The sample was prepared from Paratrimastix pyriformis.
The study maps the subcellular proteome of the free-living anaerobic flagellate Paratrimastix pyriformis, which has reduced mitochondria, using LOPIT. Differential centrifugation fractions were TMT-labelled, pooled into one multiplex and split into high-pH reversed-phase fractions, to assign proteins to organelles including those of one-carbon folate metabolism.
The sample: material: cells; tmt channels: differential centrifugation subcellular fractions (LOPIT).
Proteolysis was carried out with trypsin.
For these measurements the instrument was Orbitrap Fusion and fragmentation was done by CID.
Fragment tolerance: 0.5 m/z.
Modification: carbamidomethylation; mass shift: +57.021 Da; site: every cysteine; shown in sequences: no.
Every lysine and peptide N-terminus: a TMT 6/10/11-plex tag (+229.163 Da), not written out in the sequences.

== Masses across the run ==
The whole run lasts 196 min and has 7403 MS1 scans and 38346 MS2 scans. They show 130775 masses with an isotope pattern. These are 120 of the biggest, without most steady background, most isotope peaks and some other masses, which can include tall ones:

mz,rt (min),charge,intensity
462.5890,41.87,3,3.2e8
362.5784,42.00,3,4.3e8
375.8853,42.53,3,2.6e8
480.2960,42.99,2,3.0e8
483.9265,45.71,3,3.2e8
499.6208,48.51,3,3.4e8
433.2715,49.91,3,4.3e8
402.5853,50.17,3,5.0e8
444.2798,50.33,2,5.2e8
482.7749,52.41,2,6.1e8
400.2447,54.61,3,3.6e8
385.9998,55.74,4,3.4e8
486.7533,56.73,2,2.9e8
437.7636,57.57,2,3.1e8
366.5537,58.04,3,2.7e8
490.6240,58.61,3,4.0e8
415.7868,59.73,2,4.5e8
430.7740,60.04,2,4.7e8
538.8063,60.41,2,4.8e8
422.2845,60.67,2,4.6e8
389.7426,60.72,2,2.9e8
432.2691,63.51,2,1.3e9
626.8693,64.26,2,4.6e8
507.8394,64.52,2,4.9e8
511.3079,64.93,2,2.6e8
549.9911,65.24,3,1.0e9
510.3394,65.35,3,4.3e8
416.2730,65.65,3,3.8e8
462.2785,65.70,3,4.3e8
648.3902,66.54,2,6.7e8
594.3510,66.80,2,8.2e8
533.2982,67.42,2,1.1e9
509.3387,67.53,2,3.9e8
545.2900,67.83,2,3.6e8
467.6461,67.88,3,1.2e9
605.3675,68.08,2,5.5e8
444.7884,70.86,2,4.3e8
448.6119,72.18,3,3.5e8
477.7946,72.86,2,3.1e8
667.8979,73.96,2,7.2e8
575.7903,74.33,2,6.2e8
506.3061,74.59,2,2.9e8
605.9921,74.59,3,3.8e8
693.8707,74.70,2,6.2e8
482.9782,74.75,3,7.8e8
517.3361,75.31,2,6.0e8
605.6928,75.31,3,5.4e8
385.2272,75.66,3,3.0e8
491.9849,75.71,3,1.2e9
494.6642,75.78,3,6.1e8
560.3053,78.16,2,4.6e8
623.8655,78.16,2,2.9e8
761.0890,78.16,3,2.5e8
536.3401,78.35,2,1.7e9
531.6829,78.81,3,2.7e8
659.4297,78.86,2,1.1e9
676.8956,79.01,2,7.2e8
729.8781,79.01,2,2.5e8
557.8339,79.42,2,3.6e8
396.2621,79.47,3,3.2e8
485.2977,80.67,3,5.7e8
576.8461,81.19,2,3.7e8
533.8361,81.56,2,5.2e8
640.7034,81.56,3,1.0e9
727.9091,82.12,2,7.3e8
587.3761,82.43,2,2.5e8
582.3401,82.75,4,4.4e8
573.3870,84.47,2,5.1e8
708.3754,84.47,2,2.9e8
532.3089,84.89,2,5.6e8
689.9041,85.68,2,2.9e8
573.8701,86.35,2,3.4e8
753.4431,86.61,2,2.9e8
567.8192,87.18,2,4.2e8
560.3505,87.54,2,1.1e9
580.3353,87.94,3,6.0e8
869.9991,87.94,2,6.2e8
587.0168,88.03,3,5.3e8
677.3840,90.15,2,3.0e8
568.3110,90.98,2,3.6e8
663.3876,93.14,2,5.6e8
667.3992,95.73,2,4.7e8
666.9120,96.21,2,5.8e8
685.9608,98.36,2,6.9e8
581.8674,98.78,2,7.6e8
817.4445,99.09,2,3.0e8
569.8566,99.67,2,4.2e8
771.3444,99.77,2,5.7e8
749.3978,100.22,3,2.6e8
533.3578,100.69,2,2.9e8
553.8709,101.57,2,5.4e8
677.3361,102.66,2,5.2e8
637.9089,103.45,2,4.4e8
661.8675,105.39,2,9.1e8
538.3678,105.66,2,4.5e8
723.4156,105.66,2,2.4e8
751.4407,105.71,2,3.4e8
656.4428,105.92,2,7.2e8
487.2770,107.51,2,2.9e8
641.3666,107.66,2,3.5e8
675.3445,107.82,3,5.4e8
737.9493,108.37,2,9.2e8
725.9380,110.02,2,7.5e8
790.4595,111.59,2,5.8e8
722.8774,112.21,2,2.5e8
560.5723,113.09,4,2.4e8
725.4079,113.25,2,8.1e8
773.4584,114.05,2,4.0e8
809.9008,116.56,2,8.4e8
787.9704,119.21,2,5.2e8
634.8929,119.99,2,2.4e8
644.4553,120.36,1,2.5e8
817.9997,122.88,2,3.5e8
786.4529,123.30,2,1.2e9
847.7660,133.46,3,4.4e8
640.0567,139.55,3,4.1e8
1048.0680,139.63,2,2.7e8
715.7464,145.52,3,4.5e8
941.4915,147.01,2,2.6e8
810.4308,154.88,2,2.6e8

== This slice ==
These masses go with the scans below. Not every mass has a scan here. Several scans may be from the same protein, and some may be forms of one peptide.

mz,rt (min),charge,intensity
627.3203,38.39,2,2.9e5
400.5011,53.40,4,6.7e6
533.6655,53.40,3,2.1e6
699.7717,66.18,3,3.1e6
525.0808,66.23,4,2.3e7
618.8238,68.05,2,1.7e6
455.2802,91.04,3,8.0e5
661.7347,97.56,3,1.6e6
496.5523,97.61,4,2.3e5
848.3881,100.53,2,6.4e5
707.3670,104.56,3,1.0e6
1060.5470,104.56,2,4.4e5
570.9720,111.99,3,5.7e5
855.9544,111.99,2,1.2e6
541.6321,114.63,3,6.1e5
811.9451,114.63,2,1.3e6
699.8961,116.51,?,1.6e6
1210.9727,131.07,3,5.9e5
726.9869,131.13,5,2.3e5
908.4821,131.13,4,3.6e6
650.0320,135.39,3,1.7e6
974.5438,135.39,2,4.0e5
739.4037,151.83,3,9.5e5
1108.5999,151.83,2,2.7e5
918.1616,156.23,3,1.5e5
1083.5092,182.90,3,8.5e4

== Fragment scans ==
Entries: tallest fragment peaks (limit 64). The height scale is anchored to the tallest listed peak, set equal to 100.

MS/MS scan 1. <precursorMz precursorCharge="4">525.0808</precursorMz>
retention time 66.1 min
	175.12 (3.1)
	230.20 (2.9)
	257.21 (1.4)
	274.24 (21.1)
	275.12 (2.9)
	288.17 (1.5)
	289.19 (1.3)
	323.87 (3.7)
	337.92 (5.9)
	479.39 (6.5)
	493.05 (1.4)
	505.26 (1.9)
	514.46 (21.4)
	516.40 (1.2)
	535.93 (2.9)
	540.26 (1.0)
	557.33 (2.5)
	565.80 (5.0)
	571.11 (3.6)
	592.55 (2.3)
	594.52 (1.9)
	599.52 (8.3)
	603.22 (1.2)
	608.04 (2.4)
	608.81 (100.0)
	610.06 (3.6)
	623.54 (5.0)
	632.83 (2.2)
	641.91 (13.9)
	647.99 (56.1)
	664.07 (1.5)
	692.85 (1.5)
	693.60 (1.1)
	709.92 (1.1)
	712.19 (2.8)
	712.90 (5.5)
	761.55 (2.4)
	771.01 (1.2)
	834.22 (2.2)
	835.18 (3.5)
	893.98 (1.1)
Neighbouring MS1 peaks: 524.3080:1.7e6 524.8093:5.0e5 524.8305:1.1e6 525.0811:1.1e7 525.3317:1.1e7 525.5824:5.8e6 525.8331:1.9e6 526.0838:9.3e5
Plausible peptides:
#1 SKPGEIIKPGEVR [99%]
Annotation: y1 at 175.12, y2 at 274.24, b5^2 at 479.39, y7^2 or b8^3 at 514.46, b6^2 at 535.93, y5 at 557.33, y8^2 at 571.11, b7^2 at 592.55, b11^3 at 608.81, b12^3 at 641.91

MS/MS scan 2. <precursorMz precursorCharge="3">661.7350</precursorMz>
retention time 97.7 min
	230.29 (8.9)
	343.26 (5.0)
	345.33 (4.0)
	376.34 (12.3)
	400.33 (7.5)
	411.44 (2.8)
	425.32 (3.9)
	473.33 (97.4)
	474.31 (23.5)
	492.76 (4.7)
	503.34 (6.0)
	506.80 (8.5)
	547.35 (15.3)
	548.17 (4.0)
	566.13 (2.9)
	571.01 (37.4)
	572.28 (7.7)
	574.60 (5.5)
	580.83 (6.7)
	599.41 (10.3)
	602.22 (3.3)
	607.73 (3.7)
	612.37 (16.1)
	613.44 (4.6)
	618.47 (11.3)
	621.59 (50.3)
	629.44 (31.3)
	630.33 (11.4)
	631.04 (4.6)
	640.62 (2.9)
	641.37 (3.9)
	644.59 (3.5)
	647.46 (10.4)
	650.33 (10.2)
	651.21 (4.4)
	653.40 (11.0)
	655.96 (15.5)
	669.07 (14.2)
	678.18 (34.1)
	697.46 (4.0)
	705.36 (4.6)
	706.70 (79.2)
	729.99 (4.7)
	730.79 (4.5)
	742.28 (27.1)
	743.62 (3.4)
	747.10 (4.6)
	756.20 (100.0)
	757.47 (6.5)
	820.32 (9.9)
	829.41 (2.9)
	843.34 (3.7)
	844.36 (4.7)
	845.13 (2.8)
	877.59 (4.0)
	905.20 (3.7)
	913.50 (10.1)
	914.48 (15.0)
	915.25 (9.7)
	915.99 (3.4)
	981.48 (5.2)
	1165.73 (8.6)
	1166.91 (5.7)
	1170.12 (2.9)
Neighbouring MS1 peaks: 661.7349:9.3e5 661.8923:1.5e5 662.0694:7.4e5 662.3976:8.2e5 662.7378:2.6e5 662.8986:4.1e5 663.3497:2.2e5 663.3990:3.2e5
Plausible peptides:
#1 DKFYQTLGVPK [99%]
Annotation: b1 at 345.33, y1 at 376.34, b3^2 at 425.32, y2 at 473.33, y2 iso1 at 474.31, b4^2 at 506.80, y10^3 at 547.35, b5^2 at 571.01, y3 at 572.28, y4-17 or b6-18^2 at 612.37, b6^2 at 621.59, y4 at 629.44, y4 iso1 at 630.33, y9^2 at 641.37, precursor-18^3 at 655.96, b7-18^2 at 669.07, b7^2 at 678.18, b8^2 at 706.70, y5 at 742.28, b9^2 at 756.20, y10^2 at 820.32

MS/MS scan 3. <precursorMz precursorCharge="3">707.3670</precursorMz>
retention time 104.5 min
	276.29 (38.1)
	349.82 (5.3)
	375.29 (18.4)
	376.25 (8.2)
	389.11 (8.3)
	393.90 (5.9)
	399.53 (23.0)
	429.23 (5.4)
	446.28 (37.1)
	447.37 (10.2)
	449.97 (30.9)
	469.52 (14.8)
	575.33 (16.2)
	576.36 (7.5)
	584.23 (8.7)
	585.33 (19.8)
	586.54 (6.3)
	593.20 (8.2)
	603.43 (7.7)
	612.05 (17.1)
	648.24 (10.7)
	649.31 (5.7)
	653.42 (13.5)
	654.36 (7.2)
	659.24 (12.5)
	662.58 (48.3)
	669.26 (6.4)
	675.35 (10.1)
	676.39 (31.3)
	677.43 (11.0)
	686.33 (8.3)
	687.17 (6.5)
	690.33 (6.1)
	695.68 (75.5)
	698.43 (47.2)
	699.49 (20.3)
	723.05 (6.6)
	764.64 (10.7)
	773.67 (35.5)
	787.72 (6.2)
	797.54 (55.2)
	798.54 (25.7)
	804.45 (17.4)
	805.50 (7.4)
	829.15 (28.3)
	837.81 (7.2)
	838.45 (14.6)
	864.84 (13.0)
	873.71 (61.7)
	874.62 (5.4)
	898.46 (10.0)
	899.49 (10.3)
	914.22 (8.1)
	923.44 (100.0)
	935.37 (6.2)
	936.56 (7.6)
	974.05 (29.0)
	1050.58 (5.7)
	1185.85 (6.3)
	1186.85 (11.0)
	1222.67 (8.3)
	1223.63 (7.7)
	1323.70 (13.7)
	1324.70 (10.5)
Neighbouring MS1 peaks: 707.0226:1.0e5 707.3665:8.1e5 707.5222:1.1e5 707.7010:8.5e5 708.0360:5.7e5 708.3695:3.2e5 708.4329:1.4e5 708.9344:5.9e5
Plausible peptides:
#1 ALGNIVTGDDMQTEAVTR [99%]
Annotation: y2 at 276.29, b5^2 at 349.82, y3 at 375.29, b6^2 at 399.53, y4-17 at 429.23, y4 at 446.28, y4 iso1 at 447.37, b7^2 at 449.97, y5 at 575.33, y5 iso1 at 576.36, b4 at 585.33, b10^2 at 593.20, y11^2 at 612.05, y12-18^2 at 653.42, b11^2 or y6-17 at 659.24, y12^2 at 662.58, y6 at 676.39, y6 iso1 at 677.43, b5 at 698.43, b5 iso1 at 699.49, b12^2 at 723.05, b13-18^2 at 764.64, b13^2 at 773.67, b6 at 797.54, b6 iso1 at 798.54, y7 at 804.45, y7 iso1 at 805.50, b14-18^2 at 829.15, b14^2 at 837.81, b15^2 at 873.71, b7 at 898.46, b16-18^2 at 914.22, b16^2 at 923.44, y8 at 935.37, y9 at 1050.58, b10 at 1185.85, y11 at 1222.67, y11 iso1 at 1223.63, y12 at 1323.70, y12 iso1 at 1324.70

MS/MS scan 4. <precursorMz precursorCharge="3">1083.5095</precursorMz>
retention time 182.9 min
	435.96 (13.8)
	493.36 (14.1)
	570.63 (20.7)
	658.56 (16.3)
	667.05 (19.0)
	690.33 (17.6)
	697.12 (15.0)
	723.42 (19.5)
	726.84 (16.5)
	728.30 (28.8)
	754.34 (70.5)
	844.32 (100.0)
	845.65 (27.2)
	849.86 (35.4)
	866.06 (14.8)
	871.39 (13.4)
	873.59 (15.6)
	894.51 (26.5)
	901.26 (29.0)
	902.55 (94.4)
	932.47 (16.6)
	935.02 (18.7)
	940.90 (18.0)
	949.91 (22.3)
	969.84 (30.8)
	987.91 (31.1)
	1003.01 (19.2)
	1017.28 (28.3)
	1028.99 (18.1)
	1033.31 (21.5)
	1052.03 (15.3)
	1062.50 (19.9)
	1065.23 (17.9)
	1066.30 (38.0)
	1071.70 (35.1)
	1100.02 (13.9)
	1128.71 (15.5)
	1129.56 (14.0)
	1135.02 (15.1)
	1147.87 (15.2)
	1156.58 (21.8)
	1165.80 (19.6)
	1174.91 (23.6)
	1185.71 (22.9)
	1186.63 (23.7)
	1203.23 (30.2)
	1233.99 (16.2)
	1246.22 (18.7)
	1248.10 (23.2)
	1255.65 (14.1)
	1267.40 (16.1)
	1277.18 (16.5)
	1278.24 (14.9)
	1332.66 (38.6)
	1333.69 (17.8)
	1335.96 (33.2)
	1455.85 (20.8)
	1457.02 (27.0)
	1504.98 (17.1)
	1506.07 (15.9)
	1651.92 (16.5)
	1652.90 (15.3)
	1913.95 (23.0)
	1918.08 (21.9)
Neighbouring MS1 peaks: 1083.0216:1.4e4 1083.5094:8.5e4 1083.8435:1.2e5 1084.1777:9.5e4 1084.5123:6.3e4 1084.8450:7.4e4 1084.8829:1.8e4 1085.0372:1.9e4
Plausible peptides:
#1 EGGGWQPGSAADIFNSIFGGGLFGGM[+15.9949]GM[+15.9949]GGR [90%]
Annotation: y5 at 493.36, y14^2 at 667.05, y7 at 697.12, y15^2 at 723.42, y8 at 754.34, b6 at 844.32, b15-18^2 at 849.86, y9 at 901.26, b16^2 at 902.55, b19-18^2 at 1052.03, y11 at 1071.70, y12 at 1128.71, y12 iso1 at 1129.56, b10 at 1156.58, b22-18^2 at 1165.80, b22^2 at 1174.91, y13 at 1185.71, y25^2 at 1203.23, b23^2 at 1248.10, y26^2 at 1267.40, y14 at 1332.66, y14 iso1 at 1333.69, b13 at 1455.85

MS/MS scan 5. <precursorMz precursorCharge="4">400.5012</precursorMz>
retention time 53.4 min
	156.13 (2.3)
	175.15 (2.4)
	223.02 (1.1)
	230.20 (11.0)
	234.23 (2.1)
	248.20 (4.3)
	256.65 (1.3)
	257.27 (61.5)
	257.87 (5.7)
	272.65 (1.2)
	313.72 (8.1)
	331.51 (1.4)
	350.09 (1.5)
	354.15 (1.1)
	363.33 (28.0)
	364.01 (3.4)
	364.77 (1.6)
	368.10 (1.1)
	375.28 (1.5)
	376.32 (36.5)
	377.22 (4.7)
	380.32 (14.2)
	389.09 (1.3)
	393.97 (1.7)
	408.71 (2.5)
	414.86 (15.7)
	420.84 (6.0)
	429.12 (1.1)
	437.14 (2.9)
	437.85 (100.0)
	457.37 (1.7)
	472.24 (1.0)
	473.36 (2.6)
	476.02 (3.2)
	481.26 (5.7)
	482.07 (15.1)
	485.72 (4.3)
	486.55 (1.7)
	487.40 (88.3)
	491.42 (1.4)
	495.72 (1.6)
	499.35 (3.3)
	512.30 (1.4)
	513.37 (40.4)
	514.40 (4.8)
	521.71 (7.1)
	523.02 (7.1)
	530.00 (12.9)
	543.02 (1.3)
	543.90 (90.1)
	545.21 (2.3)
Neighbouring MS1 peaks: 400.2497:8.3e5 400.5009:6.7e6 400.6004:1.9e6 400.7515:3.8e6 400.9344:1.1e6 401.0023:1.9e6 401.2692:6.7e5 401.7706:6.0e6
Plausible peptides:
#1 KGDDVIHK [99%]
Annotation: y2^2 at 257.27, y4^2 at 363.33, y1 at 376.32, y1 iso1 at 377.22, b3^2 at 380.32, y5^2 at 420.84, b4^2 at 437.85, b5^2 at 487.40, y2 at 513.37, y2 iso1 at 514.40, b6^2 at 543.90

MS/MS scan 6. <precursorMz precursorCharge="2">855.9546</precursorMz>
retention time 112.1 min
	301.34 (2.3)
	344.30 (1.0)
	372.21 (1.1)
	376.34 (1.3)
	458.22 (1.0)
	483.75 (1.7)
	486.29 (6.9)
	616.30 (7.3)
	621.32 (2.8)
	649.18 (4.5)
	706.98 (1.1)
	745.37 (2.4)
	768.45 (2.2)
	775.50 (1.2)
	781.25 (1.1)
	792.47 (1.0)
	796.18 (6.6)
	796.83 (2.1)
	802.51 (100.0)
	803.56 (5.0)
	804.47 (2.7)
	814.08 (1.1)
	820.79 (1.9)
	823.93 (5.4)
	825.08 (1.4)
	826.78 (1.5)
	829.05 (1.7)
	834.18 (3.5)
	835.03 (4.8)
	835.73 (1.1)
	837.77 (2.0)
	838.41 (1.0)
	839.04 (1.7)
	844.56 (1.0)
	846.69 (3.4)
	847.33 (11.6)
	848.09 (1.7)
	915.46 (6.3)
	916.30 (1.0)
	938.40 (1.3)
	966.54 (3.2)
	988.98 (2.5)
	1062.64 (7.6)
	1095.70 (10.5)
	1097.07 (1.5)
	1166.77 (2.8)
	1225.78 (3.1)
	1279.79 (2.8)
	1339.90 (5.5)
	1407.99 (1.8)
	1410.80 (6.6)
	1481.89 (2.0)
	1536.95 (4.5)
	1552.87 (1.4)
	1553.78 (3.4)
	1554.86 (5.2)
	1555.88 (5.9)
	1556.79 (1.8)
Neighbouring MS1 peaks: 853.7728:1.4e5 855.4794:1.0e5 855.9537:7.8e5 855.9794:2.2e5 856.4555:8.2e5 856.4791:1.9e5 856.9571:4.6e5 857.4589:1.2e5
Plausible peptides:
#1 AANYFGIEALQER [99%]
Annotation: b1 at 301.34, b3 at 486.29, y5 at 616.30, a4 at 621.32, y6 at 745.37, a5 at 768.45, precursor-18^2 at 847.33, y8 at 915.46, y8 iso1 at 916.30, b7 at 966.54, y9 at 1062.64, b8 at 1095.70, b9 at 1166.77, y10 at 1225.78, b10 at 1279.79, y11 at 1339.90, y12 at 1410.80, b12 at 1536.95

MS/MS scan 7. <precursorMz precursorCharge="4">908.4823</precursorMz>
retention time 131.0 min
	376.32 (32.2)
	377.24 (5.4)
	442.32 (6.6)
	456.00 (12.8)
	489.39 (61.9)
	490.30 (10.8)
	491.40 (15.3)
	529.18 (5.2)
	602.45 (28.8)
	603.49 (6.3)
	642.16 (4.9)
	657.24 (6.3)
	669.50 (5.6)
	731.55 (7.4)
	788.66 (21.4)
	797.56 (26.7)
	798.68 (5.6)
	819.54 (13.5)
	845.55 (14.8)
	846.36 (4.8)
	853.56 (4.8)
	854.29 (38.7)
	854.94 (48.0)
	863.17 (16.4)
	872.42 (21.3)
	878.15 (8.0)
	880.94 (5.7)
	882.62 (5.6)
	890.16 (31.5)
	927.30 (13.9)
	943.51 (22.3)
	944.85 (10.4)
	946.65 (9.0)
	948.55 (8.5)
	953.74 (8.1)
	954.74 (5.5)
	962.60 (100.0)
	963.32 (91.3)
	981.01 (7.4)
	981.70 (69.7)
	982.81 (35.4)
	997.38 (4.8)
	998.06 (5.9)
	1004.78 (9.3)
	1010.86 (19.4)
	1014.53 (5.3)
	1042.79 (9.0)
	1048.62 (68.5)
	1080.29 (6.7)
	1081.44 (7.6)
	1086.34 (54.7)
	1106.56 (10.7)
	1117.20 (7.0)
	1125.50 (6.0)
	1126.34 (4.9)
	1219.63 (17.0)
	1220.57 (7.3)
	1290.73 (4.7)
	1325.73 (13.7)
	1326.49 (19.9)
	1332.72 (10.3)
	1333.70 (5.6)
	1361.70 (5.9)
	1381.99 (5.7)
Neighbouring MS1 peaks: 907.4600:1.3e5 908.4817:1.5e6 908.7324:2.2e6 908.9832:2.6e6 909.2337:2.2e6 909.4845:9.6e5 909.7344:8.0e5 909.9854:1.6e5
Plausible peptides:
#1 VIVQQIAPGFVQQSQAPCSECQGTGEIIK [99%]
Annotation: y1 at 376.32, y1 iso1 at 377.24, b2 at 442.32, b6^2 at 456.00, y2 at 489.39, y2 iso1 at 490.30, b7^2 at 491.40, y3 at 602.45, y3 iso1 at 603.49, b4 at 669.50, y4 at 731.55, y5 at 788.66, b5 at 797.56, b5 iso1 at 798.68, b13^2 at 819.54, b14-18^2 or y13^2 at 854.29, b14^2 at 863.17, y14-18^2 at 880.94, a6 at 882.62, y14^2 at 890.16, b15^2 at 927.30, y7 at 946.65, b16^2 at 962.60, b7 at 981.70, b7 iso1 at 982.81, y16^2 at 997.38, y22^2 at 1325.73, b11 at 1381.99

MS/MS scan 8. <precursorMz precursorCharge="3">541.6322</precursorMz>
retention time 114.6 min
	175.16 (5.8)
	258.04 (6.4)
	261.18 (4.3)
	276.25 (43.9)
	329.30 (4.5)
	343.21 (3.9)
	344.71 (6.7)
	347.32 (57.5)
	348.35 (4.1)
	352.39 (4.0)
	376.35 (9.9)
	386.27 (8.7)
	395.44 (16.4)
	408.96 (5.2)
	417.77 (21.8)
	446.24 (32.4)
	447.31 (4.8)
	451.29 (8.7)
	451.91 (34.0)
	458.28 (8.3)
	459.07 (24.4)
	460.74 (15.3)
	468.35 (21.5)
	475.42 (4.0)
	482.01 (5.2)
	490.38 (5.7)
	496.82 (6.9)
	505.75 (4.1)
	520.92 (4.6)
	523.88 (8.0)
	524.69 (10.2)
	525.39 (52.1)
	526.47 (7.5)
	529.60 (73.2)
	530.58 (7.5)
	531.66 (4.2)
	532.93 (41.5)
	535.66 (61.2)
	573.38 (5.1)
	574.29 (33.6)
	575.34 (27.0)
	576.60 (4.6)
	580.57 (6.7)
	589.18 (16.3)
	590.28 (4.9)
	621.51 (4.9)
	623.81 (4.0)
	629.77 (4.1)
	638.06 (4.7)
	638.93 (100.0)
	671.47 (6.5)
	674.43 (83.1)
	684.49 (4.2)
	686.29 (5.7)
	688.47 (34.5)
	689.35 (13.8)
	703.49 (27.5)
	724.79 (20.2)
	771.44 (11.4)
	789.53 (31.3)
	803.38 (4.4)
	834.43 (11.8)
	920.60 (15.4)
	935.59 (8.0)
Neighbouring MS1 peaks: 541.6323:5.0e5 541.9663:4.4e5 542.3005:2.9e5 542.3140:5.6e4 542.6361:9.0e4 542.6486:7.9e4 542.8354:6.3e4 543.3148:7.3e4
Plausible peptides:
#1 TMILTMEQVATR [99%]
Annotation: y1 at 175.16, y2 at 276.25, y3-18 at 329.30, y3 at 347.32, y6^2 at 352.39, b5^2 at 395.44, y7^2 at 417.77, y4 at 446.24, y4 iso1 at 447.31, b6-18^2 at 451.91, b6^2 at 460.74, y8^2 at 468.35, y9^2 at 524.69, precursor-18^3 at 535.66, y5 at 574.29, b8^2 at 589.18, b9^2 at 638.93, b10^2 at 674.43, b4 at 688.47, b4 iso1 at 689.35, y6 at 703.49, b11^2 at 724.79, b5-18 at 771.44, b5 at 789.53, y7 at 834.43, b6 at 920.60, y8 at 935.59

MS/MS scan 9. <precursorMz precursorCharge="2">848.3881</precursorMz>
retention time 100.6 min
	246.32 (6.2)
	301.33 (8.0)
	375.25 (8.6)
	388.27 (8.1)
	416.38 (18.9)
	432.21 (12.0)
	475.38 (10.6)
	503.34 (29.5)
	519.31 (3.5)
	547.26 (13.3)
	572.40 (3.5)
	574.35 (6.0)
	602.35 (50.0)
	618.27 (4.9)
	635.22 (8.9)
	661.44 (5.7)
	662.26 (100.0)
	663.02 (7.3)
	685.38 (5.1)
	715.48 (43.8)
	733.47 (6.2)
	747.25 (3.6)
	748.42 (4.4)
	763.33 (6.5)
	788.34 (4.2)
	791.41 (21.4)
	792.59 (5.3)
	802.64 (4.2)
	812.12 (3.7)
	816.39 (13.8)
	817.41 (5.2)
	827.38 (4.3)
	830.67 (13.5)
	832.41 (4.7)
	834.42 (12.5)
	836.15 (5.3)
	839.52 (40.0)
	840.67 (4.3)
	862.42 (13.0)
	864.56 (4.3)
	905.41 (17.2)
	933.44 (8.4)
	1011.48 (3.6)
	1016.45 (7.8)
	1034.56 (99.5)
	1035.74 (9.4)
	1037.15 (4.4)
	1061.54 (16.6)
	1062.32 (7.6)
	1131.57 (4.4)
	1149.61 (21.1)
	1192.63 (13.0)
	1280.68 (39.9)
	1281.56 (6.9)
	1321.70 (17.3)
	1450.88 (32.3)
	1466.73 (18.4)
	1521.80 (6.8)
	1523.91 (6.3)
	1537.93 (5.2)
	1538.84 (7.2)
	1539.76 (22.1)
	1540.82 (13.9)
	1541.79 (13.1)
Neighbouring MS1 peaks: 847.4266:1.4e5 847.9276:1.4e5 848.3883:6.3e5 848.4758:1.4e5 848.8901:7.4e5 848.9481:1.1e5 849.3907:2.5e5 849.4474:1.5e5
Plausible peptides:
#1 WMDEAAQMEEAR [99%]
Annotation: y2 at 246.32, y3 at 375.25, a1 at 388.27, b1 at 416.38, a2 at 519.31, b2 at 547.26, y5-17 at 618.27, y5 at 635.22, b3 at 662.26, b4 at 791.41, b4 iso1 at 792.59, y7-18 at 816.39, y7 at 834.42, precursor-18^2 at 839.52, b5 at 862.42, y8 at 905.41, b6 at 933.44, y9-18 at 1016.45, y9 at 1034.56, y9 iso1 at 1035.74, b7 at 1061.54, y10-18 at 1131.57, y10 at 1149.61, b8 at 1192.63, y11 at 1280.68, y11 iso1 at 1281.56, b9 at 1321.70, b10 at 1450.88, b11 at 1521.80

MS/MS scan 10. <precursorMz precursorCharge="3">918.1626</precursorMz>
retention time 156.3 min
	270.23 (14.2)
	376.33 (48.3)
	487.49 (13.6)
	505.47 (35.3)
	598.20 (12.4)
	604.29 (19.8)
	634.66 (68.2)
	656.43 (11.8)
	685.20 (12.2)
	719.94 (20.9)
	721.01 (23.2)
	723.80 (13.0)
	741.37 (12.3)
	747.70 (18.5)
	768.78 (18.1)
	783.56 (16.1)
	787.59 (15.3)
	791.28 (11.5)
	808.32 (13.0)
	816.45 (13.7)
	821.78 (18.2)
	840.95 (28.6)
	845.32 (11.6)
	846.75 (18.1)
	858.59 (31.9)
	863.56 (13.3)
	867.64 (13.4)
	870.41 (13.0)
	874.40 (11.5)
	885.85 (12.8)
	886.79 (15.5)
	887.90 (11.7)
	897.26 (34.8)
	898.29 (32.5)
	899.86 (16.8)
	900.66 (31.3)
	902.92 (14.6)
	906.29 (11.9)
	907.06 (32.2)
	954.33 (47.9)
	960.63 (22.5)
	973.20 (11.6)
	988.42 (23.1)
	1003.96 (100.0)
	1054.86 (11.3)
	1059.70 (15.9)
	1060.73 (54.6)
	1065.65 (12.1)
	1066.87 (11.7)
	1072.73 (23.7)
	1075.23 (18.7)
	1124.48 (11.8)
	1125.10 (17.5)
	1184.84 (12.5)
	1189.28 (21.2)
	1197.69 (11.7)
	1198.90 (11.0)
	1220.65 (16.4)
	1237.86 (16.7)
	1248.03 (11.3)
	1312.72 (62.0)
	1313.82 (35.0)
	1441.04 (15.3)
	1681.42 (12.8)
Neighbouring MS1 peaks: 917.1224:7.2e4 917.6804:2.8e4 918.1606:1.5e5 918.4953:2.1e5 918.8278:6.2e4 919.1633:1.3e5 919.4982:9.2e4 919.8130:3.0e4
Plausible peptides:
#1 AGEGDQAPDLEPGDVIIVLEEK [99%]
Annotation: y1 at 376.33, b3 at 487.49, y2 at 505.47, y3 at 634.66, y11^2 at 721.01, y4 at 747.70, b6 at 787.59, b15^2 at 840.95, y5 at 846.75, b7 at 858.59, b16^2 at 897.26, y14^2 at 899.86, b17^2 at 954.33, b18^2 at 1003.96, y7-18 at 1054.86, y7 at 1072.73, b21^2 or y20-18^2 at 1189.28, b11 at 1312.72, b11 iso1 at 1313.82, y11 at 1441.04

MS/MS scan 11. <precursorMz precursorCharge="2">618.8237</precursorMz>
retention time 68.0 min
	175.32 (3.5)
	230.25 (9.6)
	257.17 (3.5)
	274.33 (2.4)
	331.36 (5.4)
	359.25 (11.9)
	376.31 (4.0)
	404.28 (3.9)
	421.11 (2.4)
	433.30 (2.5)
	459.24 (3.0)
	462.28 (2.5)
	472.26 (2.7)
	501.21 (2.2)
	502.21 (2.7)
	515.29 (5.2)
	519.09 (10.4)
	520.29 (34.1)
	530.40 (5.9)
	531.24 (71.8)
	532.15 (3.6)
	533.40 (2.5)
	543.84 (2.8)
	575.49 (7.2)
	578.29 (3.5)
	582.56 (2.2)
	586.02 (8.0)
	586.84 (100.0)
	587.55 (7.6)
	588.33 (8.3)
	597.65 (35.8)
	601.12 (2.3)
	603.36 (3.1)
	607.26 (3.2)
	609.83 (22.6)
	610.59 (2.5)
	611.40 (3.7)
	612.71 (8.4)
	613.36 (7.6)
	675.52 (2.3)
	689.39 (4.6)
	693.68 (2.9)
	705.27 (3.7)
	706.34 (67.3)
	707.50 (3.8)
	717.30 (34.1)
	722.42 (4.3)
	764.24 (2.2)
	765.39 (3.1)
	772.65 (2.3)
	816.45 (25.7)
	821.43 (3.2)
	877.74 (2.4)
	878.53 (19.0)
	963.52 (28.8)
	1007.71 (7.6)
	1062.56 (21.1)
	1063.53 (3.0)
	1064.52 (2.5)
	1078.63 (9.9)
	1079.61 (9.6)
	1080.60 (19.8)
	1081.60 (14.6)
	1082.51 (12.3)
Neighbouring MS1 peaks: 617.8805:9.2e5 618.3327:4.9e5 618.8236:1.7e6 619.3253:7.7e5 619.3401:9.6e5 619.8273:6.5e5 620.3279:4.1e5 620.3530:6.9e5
Plausible peptides:
#1 EGDGEVFVR [99%]
Annotation: y2-17 at 257.17, y2 at 274.33, a1 at 331.36, b1 at 359.25, y3-17 at 404.28, y4 at 520.29, b3 at 531.24, b3 iso1 at 532.15, b4 at 588.33, precursor-18^2 at 609.83, y6 at 706.34, y6 iso1 at 707.50, b5 at 717.30, b6 at 816.45, y7 at 821.43, y8 at 878.53, b7 at 963.52, b8 at 1062.56, b8 iso1 at 1063.53

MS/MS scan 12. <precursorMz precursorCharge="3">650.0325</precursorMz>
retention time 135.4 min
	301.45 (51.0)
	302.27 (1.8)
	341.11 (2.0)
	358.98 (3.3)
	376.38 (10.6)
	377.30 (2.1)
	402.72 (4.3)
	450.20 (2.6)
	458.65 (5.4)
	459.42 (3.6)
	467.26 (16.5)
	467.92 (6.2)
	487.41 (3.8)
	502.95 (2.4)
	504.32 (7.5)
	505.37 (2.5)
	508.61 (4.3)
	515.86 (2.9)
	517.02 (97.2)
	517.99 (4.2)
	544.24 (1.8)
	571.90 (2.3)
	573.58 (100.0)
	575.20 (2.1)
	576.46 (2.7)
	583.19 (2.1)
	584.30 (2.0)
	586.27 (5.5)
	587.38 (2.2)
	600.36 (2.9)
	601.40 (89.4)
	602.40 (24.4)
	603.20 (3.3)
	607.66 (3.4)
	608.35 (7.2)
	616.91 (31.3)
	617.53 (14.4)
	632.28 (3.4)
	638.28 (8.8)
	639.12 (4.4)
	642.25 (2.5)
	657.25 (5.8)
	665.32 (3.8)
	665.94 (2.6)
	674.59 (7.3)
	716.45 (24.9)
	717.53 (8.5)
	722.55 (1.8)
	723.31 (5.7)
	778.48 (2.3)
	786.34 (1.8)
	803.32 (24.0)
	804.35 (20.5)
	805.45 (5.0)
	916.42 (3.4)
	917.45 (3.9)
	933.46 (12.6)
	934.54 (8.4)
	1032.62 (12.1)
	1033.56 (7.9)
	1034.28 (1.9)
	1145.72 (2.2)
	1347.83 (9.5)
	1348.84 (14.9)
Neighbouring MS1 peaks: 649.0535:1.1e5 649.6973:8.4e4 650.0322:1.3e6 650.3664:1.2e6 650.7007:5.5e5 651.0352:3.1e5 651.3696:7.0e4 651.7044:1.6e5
Plausible peptides:
#1 DLGAAFEVLSDPQK [99%]
Annotation: y3^2 at 301.45, y1 at 376.38, y1 iso1 at 377.30, b7^2 at 467.26, y2 at 504.32, y2 iso1 at 505.37, b8^2 at 517.02, b9^2 at 573.58, b4 at 586.27, b4 iso1 at 587.38, y3 at 601.40, y3 iso1 at 602.40, b10^2 at 616.91, b5 at 657.25, b11^2 at 674.59, y4 at 716.45, y5 at 803.32, y6 at 916.42, b7 at 933.46, b7 iso1 at 934.54, b8 at 1032.62, b8 iso1 at 1033.56, b9 at 1145.72, b11 at 1347.83

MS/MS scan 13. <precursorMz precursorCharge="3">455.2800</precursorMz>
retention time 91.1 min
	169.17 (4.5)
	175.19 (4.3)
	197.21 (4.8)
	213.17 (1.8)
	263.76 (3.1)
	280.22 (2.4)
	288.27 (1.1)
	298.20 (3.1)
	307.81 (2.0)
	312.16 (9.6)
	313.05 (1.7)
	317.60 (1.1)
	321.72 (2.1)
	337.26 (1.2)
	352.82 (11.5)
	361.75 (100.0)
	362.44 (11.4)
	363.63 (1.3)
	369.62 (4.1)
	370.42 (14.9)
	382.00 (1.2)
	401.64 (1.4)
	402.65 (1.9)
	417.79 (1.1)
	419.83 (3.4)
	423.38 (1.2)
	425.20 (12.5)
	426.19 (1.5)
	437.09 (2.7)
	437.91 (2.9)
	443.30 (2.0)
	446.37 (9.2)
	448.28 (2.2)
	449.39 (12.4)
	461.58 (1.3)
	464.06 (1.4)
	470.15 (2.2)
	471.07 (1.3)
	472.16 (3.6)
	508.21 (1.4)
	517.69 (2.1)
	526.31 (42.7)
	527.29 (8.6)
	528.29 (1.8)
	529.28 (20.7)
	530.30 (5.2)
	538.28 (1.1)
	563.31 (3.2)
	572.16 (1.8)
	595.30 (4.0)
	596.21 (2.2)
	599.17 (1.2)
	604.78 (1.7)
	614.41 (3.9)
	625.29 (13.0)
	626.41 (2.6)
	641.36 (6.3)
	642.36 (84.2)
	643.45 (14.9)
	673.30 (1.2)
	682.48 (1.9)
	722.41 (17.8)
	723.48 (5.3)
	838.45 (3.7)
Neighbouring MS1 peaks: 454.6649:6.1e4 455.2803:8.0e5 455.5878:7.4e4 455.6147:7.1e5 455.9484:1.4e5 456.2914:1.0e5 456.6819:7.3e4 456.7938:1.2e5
Plausible peptides:
#1 LEGLPVTLHR [99%]
Annotation: y1 at 175.19, y4^2 at 263.76, y2 at 312.16, y6-18^2 at 352.82, y6^2 at 361.75, b5^2 at 370.42, b6^2 at 419.83, y3 at 425.20, y3 iso1 at 426.19, precursor-18^3 at 449.39, b2 at 472.16, y4 at 526.31, y4 iso1 at 527.29, b3 at 529.28, b3 iso1 at 530.30, b9^2 at 595.30, a4 at 614.41, y5 at 625.29, y5 iso1 at 626.41, b4 at 642.36, b4 iso1 at 643.45, y6 at 722.41, y6 iso1 at 723.48, b6 at 838.45

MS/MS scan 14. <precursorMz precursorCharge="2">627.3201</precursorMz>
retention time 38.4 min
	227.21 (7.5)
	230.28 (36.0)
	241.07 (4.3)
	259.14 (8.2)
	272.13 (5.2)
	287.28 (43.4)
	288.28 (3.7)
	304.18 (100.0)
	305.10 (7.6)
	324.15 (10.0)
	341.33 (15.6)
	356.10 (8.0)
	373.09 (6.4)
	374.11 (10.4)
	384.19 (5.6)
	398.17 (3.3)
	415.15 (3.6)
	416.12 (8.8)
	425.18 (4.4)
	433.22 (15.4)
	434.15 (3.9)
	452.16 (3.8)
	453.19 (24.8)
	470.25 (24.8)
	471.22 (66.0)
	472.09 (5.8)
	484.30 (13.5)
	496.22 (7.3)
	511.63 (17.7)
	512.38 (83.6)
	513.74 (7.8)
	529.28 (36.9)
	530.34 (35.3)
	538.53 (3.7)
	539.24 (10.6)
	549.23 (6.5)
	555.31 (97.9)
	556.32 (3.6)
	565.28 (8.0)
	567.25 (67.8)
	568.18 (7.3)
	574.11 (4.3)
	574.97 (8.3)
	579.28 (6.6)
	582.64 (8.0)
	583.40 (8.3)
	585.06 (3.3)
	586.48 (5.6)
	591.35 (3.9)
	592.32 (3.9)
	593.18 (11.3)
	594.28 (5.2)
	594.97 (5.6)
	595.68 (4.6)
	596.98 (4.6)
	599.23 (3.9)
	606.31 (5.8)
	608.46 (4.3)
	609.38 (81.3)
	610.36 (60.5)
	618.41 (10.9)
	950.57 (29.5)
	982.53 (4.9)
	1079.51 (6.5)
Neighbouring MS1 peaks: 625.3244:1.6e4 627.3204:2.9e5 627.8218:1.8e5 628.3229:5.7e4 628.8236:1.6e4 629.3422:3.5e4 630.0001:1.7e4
Plausible peptides:
#1 GPQDPPEER [98%]
Annotation: a1 at 259.14, b1 at 287.28, y2 at 304.18, b2 at 384.19, y3 at 433.22, y3 iso1 at 434.15, a3 or y8^2 at 484.30, b3 at 512.38, y4 at 530.34, b4-18 at 609.38, precursor-18^2 at 618.41, b7 at 950.57, b8 at 1079.51

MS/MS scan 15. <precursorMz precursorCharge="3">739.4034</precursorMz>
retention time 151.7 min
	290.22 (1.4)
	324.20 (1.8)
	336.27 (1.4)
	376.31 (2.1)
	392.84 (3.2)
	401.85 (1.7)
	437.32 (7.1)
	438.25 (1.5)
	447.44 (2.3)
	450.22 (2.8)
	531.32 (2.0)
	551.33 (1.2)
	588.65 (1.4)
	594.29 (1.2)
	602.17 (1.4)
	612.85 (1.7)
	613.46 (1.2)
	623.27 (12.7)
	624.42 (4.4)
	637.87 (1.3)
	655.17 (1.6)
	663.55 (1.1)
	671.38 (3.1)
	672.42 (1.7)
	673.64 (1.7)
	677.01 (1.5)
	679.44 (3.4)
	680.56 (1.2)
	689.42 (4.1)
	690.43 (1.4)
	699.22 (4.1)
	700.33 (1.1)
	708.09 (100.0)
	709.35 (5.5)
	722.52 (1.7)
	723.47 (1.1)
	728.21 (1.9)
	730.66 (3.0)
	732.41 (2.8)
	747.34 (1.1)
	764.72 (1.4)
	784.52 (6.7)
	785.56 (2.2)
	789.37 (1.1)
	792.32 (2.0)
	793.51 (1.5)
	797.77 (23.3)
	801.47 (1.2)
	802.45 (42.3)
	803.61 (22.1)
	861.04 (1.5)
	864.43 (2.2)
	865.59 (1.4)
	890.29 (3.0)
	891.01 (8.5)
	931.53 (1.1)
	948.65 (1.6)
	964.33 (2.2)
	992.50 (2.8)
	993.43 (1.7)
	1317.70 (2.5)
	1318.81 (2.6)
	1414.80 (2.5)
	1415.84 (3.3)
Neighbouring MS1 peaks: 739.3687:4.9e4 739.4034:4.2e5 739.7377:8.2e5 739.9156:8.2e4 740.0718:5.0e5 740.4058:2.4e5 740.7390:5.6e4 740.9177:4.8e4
Plausible peptides:
#1 TLSASLPPEVQQLWFDR [99%]
Annotation: y3 at 437.32, y3 iso1 at 438.25, b3 at 531.32, y4 at 623.27, y4 iso1 at 624.42, b5-18 at 671.38, b5-18 iso1 at 672.42, b5 at 689.42, b5 iso1 at 690.43, y11^2 at 708.09, b6-18 at 784.52, b6-18 iso1 at 785.56, b13^2 at 797.77, b6 at 802.45, b6 iso1 at 803.61, y6 at 864.43, y6 iso1 at 865.59, b15^2 at 964.33, y7 at 992.50, y7 iso1 at 993.43, y10 at 1317.70, y11 at 1414.80

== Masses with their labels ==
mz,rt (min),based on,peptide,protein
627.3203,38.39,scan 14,GPQDPPEER,DnaJ subfamily A member 2 (A0ABQ8UVP4)
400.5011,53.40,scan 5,KGDDVIHK,DnaJ subfamily A member 2 (A0ABQ8UVP4)
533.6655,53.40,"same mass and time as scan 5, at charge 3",KGDDVIHK,DnaJ subfamily A member 2 (A0ABQ8UVP4)
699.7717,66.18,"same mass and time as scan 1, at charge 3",SKPGEIIKPGEVR,DnaJ subfamily A member 2 (A0ABQ8UVP4)
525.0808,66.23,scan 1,SKPGEIIKPGEVR,DnaJ subfamily A member 2 (A0ABQ8UVP4)
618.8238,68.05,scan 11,EGDGEVFVR,Importin subunit alpha-1a (A0ABQ8UVE2)
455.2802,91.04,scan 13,LEGLPVTLHR,Importin subunit alpha-1a (A0ABQ8UVE2)
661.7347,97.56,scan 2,DKFYQTLGVPK,DnaJ subfamily A member 2 (A0ABQ8UVP4)
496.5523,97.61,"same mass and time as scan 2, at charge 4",DKFYQTLGVPK,DnaJ subfamily A member 2 (A0ABQ8UVP4)
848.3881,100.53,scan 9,WMDEAAQMEEAR,Importin subunit alpha-1a (A0ABQ8UVE2)
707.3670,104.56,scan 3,ALGNIVTGDDMQTEAVTR,Importin subunit alpha-1a (A0ABQ8UVE2)
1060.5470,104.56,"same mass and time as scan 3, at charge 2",ALGNIVTGDDMQTEAVTR,Importin subunit alpha-1a (A0ABQ8UVE2)
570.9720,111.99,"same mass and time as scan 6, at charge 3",AANYFGIEALQER,Importin subunit alpha-1a (A0ABQ8UVE2)
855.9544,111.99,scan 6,AANYFGIEALQER,Importin subunit alpha-1a (A0ABQ8UVE2)
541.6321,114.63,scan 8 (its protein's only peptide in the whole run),TMILTMEQVATR,Glutathione synthetase (A0ABQ8URH2) (rests on one peptide)
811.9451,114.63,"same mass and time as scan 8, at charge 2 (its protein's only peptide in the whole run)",TMILTMEQVATR,Glutathione synthetase (A0ABQ8URH2) (rests on one peptide)
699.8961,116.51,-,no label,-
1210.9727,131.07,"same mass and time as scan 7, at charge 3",VIVQQIAPGFVQQSQAPCSECQGTGEIIK,DnaJ subfamily A member 2 (A0ABQ8UVP4)
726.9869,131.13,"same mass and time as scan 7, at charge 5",VIVQQIAPGFVQQSQAPCSECQGTGEIIK,DnaJ subfamily A member 2 (A0ABQ8UVP4)
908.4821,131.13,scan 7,VIVQQIAPGFVQQSQAPCSECQGTGEIIK,DnaJ subfamily A member 2 (A0ABQ8UVP4)
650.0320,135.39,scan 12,DLGAAFEVLSDPQK,DnaJ subfamily A member 2 (A0ABQ8UVP4)
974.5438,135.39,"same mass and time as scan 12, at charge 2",DLGAAFEVLSDPQK,DnaJ subfamily A member 2 (A0ABQ8UVP4)
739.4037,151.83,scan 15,TLSASLPPEVQQLWFDR,Protein kinase domain-containing protein (A0ABQ8UM41)
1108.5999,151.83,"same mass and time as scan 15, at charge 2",TLSASLPPEVQQLWFDR,Protein kinase domain-containing protein (A0ABQ8UM41)
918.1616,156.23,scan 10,AGEGDQAPDLEPGDVIIVLEEK,DnaJ subfamily A member 2 (A0ABQ8UVP4)
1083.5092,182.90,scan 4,EGGGWQPGSAADIFNSIFGGGLFGGM[+15.9949]GM[+15.9949]GGR,DnaJ subfamily A member 2 (A0ABQ8UVP4)

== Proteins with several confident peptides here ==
- Scans 1, 2, 4, 5, 7, 10, 12 and 14: 8 peptides of DnaJ subfamily A member 2 (PAPYR_431, A0ABQ8UVP4). These scans cover residues 4-23, 58-71, 85-115, 120-127, 178-206, 243-264 and 307-319 of its 416 residues.
- Scans 3, 6, 9, 11 and 13: 5 peptides of Importin subunit alpha-1a (PAPYR_1830, A0ABQ8UVE2). These scans cover residues 793-805, 1057-1068, 1207-1216, 1310-1327 and 1456-1464 of its 1525 residues.